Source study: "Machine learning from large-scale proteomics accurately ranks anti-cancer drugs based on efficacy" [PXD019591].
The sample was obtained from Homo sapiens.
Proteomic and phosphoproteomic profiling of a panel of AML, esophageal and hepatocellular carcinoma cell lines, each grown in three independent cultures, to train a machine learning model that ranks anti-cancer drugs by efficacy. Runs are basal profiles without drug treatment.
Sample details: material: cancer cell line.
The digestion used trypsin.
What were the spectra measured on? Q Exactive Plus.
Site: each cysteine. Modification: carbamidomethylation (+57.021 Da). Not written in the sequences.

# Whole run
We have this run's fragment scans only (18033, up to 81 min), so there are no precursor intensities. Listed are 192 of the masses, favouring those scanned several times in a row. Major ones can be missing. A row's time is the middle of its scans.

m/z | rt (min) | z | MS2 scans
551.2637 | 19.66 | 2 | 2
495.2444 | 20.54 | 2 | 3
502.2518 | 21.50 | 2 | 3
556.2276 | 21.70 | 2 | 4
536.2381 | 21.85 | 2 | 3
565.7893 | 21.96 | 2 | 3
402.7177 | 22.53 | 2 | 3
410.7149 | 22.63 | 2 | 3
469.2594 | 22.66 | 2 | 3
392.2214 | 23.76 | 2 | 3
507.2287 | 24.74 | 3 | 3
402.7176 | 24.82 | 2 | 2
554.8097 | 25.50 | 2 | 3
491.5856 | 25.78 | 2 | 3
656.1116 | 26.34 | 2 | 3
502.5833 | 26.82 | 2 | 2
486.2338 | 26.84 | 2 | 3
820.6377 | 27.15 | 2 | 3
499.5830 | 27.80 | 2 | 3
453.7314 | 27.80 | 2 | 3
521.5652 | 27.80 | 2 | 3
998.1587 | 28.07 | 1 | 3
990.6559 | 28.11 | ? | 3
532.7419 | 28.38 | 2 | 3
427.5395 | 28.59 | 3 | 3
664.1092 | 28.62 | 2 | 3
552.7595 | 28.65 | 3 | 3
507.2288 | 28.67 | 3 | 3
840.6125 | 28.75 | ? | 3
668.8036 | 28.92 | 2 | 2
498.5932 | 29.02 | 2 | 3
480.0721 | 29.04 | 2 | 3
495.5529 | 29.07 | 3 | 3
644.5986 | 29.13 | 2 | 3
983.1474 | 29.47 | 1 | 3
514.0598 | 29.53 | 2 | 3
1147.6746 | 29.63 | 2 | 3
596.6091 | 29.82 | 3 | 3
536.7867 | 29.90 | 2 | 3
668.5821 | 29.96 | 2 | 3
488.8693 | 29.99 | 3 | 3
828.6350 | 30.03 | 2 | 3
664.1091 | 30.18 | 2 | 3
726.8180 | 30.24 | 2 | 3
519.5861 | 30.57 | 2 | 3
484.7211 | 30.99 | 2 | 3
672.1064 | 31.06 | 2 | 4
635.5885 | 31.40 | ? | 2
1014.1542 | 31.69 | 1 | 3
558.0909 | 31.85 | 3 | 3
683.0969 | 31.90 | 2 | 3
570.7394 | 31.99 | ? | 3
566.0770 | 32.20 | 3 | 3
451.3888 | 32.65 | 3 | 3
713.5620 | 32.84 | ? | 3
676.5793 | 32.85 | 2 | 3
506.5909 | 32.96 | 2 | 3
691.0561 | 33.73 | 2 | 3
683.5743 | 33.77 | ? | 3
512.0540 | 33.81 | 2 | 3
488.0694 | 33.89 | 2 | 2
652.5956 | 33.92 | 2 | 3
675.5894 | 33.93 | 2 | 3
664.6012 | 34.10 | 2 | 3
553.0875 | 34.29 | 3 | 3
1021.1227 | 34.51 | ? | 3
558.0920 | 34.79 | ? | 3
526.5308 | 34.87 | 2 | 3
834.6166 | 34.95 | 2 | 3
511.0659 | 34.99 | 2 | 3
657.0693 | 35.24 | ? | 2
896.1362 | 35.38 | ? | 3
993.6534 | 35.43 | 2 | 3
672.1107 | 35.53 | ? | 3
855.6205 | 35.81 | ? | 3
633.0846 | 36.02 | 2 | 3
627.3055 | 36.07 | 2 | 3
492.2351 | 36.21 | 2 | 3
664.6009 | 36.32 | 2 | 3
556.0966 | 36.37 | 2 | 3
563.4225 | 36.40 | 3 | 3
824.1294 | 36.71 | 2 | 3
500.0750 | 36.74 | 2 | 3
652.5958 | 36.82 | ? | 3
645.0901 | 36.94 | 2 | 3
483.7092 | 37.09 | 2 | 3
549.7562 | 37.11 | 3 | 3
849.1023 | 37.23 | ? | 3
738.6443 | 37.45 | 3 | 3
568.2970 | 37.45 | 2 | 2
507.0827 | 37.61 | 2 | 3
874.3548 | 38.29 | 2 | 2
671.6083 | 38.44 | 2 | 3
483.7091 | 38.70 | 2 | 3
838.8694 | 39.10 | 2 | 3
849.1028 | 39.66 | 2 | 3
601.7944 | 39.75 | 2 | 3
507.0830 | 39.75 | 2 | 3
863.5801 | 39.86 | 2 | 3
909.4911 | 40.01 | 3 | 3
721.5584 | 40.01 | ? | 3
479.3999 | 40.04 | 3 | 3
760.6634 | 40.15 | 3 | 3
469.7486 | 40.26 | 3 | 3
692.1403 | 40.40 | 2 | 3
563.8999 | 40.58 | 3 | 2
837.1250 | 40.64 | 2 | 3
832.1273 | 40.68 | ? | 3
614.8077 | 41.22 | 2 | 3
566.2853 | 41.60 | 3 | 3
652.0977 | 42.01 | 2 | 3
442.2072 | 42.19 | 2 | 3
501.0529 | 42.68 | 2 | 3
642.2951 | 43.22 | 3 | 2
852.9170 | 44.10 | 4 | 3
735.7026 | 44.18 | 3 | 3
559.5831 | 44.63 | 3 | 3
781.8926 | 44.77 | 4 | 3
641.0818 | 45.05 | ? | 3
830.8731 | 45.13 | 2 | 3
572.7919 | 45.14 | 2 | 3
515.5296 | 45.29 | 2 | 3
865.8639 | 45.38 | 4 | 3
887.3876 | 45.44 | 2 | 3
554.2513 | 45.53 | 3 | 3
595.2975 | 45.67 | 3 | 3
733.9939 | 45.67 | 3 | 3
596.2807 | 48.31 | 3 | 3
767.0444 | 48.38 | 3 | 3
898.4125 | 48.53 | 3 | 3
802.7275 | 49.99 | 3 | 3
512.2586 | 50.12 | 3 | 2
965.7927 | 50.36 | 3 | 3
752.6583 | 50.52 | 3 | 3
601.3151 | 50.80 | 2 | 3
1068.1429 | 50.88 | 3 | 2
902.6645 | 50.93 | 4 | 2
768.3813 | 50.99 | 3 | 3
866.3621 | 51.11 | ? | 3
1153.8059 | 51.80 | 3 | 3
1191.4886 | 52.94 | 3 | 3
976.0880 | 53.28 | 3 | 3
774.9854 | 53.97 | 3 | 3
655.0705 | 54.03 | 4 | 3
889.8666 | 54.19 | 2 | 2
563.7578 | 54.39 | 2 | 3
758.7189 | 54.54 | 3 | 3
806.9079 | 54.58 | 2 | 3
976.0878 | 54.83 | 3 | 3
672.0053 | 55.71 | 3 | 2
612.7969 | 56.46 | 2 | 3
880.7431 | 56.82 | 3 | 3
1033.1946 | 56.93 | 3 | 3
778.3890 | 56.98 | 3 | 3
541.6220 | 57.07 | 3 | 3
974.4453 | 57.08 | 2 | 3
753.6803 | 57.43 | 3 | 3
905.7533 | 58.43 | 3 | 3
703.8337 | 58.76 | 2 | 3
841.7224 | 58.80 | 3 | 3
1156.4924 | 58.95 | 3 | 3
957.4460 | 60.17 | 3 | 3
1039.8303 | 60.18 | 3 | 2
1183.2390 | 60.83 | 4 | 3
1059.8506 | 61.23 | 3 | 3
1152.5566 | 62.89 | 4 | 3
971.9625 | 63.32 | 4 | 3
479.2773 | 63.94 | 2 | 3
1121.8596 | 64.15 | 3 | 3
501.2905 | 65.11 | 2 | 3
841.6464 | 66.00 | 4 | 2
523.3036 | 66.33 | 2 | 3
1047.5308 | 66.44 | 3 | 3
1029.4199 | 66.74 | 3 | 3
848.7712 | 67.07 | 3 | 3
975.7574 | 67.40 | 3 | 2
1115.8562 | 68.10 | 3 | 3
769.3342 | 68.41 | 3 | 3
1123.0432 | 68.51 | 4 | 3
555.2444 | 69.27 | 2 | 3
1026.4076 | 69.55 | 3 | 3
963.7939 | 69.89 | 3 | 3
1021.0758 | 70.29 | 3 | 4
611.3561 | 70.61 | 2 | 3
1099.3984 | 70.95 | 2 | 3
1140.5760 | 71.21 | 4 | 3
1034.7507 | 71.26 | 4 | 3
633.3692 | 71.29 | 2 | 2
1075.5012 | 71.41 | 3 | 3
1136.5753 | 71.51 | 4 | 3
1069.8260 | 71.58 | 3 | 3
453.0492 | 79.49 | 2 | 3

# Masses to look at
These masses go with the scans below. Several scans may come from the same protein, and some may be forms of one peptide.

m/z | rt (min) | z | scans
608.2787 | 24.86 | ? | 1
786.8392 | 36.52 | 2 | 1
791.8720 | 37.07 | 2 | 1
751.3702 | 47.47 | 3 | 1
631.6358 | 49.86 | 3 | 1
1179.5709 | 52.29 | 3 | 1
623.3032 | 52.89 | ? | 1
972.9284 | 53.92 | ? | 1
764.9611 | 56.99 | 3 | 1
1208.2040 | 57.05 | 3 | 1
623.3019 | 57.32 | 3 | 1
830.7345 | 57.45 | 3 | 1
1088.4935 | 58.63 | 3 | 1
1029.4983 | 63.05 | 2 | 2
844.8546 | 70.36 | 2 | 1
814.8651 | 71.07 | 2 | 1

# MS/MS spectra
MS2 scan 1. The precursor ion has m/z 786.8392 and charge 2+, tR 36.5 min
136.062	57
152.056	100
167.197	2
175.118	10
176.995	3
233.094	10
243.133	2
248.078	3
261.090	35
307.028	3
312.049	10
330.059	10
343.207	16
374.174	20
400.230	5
Fragment assignments: 175.118 y1, 343.207 y3, 261.090 b2, 374.174 b3, 233.094 a2
Top hit: MELAGSNTTASS(ph)PAR (prob. 0.55); MELAGS(ph)NTTASSPAR (prob. 0.10); MELAGSNTTAS(ph)SPAR (prob. 0.10); MELAGSNTT(ph)ASSPAR (prob. 0.05)
The doubt is over which residue is modified.

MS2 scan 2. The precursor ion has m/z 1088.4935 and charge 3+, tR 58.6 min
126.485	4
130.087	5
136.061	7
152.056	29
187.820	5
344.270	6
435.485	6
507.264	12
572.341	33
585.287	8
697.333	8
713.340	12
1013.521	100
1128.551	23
Fragment assignments: 572.341 y6, 1013.521 y10, 507.264 y10^2, 1128.551 y11, 585.287 b6, 713.340 b7, 130.087 y1-NH3
Top hit: PSTGELQS(ph)LQMPESEGPSSLDPSQEGPTGLK (prob. 0.20); PSTGELQSLQMPES(ph)EGPSSLDPSQEGPTGLK (prob. 0.10); PSTGELQSLQMPESEGPS(ph)SLDPSQEGPTGLK (prob. 0.10); PSTGELQSLQMPESEGPSS(ph)LDPSQEGPTGLK (prob. 0.10)
The doubt is over which residue is modified.

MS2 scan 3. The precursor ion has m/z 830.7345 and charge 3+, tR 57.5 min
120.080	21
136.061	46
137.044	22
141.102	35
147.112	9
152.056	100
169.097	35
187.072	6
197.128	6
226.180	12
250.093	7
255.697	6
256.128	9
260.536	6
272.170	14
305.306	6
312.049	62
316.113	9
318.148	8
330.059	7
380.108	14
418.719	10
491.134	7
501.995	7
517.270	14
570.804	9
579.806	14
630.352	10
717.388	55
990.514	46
Fragment assignments: 147.112 y1, 517.270 y5, 630.352 y6, 717.388 y7, 990.514 y10, 579.806 y12^2, 169.097 b2, 570.804 y12-H2O^2, 141.102 a2, 256.128 internal SPA, 120.080 immonium F
Top hit: APPPLSFSSS(ph)PPSPASSVSLNQGAK (prob. 0.40); APPPLSFSSSPPS(ph)PASSVSLNQGAK (prob. 0.25); APPPLSFSS(ph)SPPSPASSVSLNQGAK (prob. 0.10); APPPLS(ph)FSSSPPSPASSVSLNQGAK (prob. 0.10)
The doubt is over which residue is modified.

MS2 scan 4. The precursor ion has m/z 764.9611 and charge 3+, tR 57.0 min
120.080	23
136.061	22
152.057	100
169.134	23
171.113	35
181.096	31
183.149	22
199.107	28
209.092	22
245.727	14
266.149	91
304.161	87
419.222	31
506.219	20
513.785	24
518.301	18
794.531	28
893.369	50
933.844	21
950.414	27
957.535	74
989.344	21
Fragment assignments: 304.161 y2, 506.219 y4, 199.107 b2, 181.096 b2-H2O, 171.113 a2, 120.080 immonium F
Top hit: TPLSFTNPLHS(ph)DDS(ph)DSDER (prob. 0.10); T(ph)PLSFTNPLHSDDS(ph)DSDER (prob. 0.10); T(ph)PLSFTNPLHS(ph)DDSDSDER (prob. 0.10); TPLS(ph)FTNPLHS(ph)DDSDSDER (prob. 0.05)
The doubt is over which residue is modified.

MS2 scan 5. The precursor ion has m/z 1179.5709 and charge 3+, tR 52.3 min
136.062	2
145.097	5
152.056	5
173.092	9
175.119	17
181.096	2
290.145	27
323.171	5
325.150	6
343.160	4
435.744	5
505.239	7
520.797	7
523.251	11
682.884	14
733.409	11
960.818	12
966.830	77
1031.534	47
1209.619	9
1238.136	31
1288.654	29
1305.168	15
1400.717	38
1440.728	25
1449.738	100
Fragment assignments: 175.119 y1, 290.145 y2, 435.744 y7^2, 520.797 y9^2, 682.884 y12^2, 733.409 y13^2, 1031.534 y19^2, 1209.619 y23^2, 1238.136 y24^2, 1288.654 y25^2, 1449.738 y28^2, 173.092 b2, 1440.728 y28-H2O^2, 343.160 b4-H3PO4, 145.097 a2, 323.171 internal PPQ
Top hit: TAST(ph)PTPPQTGGGLEPQANGETPQVAVIVRPDDR (prob. 0.50); TAS(ph)TPTPPQTGGGLEPQANGETPQVAVIVRPDDR (prob. 0.20); TASTPT(ph)PPQTGGGLEPQANGETPQVAVIVRPDDR (prob. 0.20)
The doubt is over which residue is modified.

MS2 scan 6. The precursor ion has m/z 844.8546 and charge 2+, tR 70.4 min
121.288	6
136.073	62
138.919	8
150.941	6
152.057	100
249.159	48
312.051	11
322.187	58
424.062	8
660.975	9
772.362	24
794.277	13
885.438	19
Fragment assignments: 322.187 y2, 772.362 y6, 885.438 y7, 249.159 a2, 136.073 immonium Y
Top hit: YLGGS(ph)MDLSTFDFR (prob. 0.55)

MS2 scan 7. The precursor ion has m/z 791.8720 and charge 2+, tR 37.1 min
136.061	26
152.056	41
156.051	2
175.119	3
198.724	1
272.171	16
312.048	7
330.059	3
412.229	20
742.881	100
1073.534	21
Fragment assignments: 175.119 y1, 272.171 y2, 1073.534 b11, 412.229 y4-H3PO4, 742.881 p-H3PO4^2
Top hit: (pyro)-QPPTAAGRPVDAS(ph)PR (prob. 0.60)

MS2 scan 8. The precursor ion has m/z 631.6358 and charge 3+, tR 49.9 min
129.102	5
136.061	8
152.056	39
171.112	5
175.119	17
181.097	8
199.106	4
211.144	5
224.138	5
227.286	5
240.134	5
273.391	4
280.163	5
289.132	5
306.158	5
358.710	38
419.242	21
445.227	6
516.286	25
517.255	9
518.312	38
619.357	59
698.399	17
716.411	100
Fragment assignments: 175.119 y1, 306.158 y2, 419.242 y3, 518.312 y4, 619.357 y5, 716.411 y6, 358.710 y6^2, 289.132 y2-NH3, 698.399 y6-H2O, 240.134 b3-H2O, 171.112 internal PT-CO, 181.097 internal PT-H2O, 199.106 internal PT, 211.144 internal LP
Top hit: GSLQAHDTS(ph)SLPTVIMR (prob. 0.30); GSLQAHDTSS(ph)LPTVIMR (prob. 0.25); GSLQAHDT(ph)SSLPTVIMR (prob. 0.15); GS(ph)LQAHDTSSLPTVIMR (prob. 0.15)
The doubt is over which residue is modified.

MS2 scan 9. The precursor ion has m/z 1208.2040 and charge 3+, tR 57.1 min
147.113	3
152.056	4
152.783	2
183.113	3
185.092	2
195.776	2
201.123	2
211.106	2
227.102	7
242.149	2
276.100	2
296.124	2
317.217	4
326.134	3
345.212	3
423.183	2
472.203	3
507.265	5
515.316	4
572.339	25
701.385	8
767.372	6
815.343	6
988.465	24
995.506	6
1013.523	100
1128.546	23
Fragment assignments: 147.113 y1, 317.217 y3, 515.316 y5, 572.339 y6, 701.385 y7, 1013.523 y10, 507.265 y10^2, 1128.546 y11, 815.343 b8, 995.506 y10-H2O, 211.106 b2-H2O, 326.134 b3-H2O, 423.183 b4-H2O, 201.123 a2, 185.092 internal PS, 227.102 internal PE, 242.149 internal LQ, 276.100 internal QM(ox), 472.203 internal PSTGE
Top hit: EVDPSTGELQSLQM(ox)PESEGPS(ph)SLDPSQEGPTGLK (prob. 0.15); EVDPSTGELQSLQM(ox)PESEGPSS(ph)LDPSQEGPTGLK (prob. 0.15); EVDPSTGELQSLQM(ox)PES(ph)EGPSSLDPSQEGPTGLK (prob. 0.15); EVDPSTGELQS(ph)LQM(ox)PESEGPSSLDPSQEGPTGLK (prob. 0.10)
The doubt is over which residue is modified.

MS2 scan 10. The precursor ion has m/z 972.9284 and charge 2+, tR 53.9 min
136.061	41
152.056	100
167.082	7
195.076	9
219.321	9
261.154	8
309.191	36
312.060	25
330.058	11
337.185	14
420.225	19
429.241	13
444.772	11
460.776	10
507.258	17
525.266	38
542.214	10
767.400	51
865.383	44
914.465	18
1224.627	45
Fragment assignments: 261.154 y2, 429.241 y4, 865.383 y8, 767.400 y8-H3PO4, 914.465 y9-H3PO4, 1224.627 y13-H3PO4, 337.185 b4-H3PO4, 525.266 b6-H3PO4
Top hit: AS(ph)PVTSPAAAFPTAS(ph)PANK (prob. 0.60); ASPVTS(ph)PAAAFPTAS(ph)PANK (prob. 0.20); AS(ph)PVTSPAAAFPT(ph)ASPANK (prob. 0.05)
The doubt is over which residue is modified.

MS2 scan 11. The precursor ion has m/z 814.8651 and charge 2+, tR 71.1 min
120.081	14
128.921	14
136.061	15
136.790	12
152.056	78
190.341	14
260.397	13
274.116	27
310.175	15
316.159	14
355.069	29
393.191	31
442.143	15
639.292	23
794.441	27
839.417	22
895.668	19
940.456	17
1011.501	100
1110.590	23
Fragment assignments: 310.175 y2, 639.292 y5, 839.417 y7, 940.456 y8, 1011.501 y9, 274.116 b3-H3PO4, 120.081 immonium F
Top hit: GFS(ph)FVATSIAEEYK (prob. 0.90)

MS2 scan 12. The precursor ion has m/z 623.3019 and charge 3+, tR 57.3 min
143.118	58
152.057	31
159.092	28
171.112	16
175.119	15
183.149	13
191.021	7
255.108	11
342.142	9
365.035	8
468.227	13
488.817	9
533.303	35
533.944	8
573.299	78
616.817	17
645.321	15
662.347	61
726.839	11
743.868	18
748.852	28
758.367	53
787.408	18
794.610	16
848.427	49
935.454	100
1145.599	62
Fragment assignments: 175.119 y1, 533.303 y4, 662.347 y5, 848.427 y6, 935.454 y7, 468.227 y7^2, 1145.599 y9, 573.299 y9^2, 616.817 y10^2, 645.321 y11^2, 171.112 b2, 743.868 y13-H3PO4^2, 143.118 a2, 159.092 immonium W
Top hit: GLLS(ph)QGSPLSWEETKR (prob. 0.98)

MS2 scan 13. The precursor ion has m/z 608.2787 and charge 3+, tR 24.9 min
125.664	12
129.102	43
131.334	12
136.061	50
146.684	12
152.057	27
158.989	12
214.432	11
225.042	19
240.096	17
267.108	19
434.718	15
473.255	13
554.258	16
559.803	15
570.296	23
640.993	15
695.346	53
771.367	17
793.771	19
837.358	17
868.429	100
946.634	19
Fragment assignments: 473.255 y4, 570.296 y5, 771.367 y7, 868.429 y8, 434.718 y8^2, 267.108 b2
Top hit: (ac)-SHPS(ph)PQAKPSNPSNPR (prob. 0.90)

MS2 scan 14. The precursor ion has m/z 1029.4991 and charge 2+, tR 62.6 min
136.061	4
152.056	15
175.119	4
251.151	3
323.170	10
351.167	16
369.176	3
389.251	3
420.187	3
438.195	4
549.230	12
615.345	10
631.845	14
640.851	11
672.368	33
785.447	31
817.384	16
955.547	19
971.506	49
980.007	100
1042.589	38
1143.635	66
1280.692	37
Fragment assignments: 175.119 y1, 389.251 y3, 615.345 y5, 672.368 y6, 785.447 y7, 955.547 y9, 1042.589 y10, 1143.635 y11, 1280.692 y12, 640.851 y12^2, 369.176 b4, 631.845 y12-H2O^2, 351.167 b4-H2O, 438.195 b5-H3PO4, 817.384 b8-H3PO4, 251.151 internal LH
Top hit: (pyro)-QVSAS(ph)ELHTSGILGPETLR (prob. 0.95); (pyro)-QVS(ph)ASELHTSGILGPETLR (prob. 0.05)
The doubt is over which residue is modified.

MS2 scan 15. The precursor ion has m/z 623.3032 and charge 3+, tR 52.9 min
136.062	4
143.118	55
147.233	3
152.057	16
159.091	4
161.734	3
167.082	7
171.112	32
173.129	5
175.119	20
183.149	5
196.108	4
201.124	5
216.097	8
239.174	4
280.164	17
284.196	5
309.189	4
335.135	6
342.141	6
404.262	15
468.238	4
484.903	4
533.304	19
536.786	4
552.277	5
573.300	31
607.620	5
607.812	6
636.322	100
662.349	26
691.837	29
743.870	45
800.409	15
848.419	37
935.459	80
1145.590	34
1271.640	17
Same precursor as scan 12, but 4 min earlier. A modification may sit on another residue here, which would move the fragments between the two sites. Recurring here: scan 12's y1, y4, y5, y6, y7, y7^2, y9 and y9^2.
Fragment assignments: 175.119 y1, 404.262 y3, 533.304 y4, 662.349 y5, 848.419 y6, 935.459 y7, 468.238 y7^2, 1145.590 y9, 573.300 y9^2, 171.112 b2, 284.196 b3, 607.812 y10-H3PO4^2, 1271.640 y11-H3PO4, 636.322 y11-H3PO4^2, 743.870 y13-H3PO4^2, 800.409 y14-H3PO4^2, 143.118 a2, 173.129 internal LS-CO, 201.124 internal LS, 216.097 internal SQ, 159.091 immonium W
Top hit: GLLSQGS(ph)PLSWEETKR (prob. 0.99)

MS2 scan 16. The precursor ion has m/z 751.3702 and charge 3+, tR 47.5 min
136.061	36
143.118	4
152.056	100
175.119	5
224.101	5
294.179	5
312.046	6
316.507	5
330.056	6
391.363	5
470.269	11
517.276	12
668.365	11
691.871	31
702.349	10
Fragment assignments: 175.119 y1, 470.269 y4, 668.365 y6, 691.871 y14-H3PO4^2
Top hit: GSLAEAVGSPPPAAT(ph)PTPTPPTR (prob. 0.35); GSLAEAVGSPPPAATPT(ph)PTPPTR (prob. 0.15)
The doubt is over which residue is modified.

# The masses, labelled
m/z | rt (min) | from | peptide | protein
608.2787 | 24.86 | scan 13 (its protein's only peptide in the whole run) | (ac)-SHPS(ph)PQAKPSNPSNPR | PPID (rests on one peptide)
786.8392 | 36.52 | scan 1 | MELAGSNTTASS(ph)PAR (site uncertain) | BAZ2A
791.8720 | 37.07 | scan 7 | (pyro)-QPPTAAGRPVDAS(ph)PR (uncertain) | DYNC1LI1, if the peptide is right
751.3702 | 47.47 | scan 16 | GSLAEAVGSPPPAAT(ph)PTPTPPTR (only a guess) | EPN1, if the peptide is right
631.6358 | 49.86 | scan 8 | GSLQAHDTS(ph)SLPTVIMR (site uncertain) | AKAP13
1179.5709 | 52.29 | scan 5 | TAST(ph)PTPPQTGGGLEPQANGETPQVAVIVRPDDR (site uncertain) | EIF4G1
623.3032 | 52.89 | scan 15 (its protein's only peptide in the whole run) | GLLSQGS(ph)PLSWEETKR | GCLC (rests on one peptide)
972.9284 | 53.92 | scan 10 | AS(ph)PVTSPAAAFPTAS(ph)PANK (site uncertain) | BAZ2A
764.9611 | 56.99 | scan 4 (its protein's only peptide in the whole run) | TPLSFTNPLHS(ph)DDS(ph)DSDER (only a guess) | PTPN12, if the peptide is right (rests on one peptide)
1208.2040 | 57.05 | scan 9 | EVDPSTGELQSLQM(ox)PESEGPS(ph)SLDPSQEGPTGLK (only a guess) | SQSTM1, if the peptide is right
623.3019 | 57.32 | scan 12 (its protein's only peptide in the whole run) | GLLS(ph)QGSPLSWEETKR | GCLC (rests on one peptide)
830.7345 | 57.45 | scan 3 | APPPLSFSSS(ph)PPSPASSVSLNQGAK (only a guess) | KIAA1217, if the peptide is right
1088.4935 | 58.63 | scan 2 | PSTGELQS(ph)LQMPESEGPSSLDPSQEGPTGLK (only a guess) | SQSTM1, if the peptide is right
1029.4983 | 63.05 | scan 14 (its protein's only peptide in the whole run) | (pyro)-QVSAS(ph)ELHTSGILGPETLR (site uncertain) | EPPK1 (rests on one peptide)
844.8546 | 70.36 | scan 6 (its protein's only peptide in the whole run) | YLGGS(ph)MDLSTFDFR (uncertain) | MBD3, if the peptide is right (rests on one peptide)
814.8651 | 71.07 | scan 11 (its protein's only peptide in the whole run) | GFS(ph)FVATSIAEEYK | RPS6KA6 (rests on one peptide)

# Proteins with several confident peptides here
- Scans 1 and 10: 2 peptides of Bromodomain adjacent to zinc finger domain protein 2A (BAZ2A, Q9UIF9). These scans cover residues 495-513 and 1173-1187 of its 1905 residues.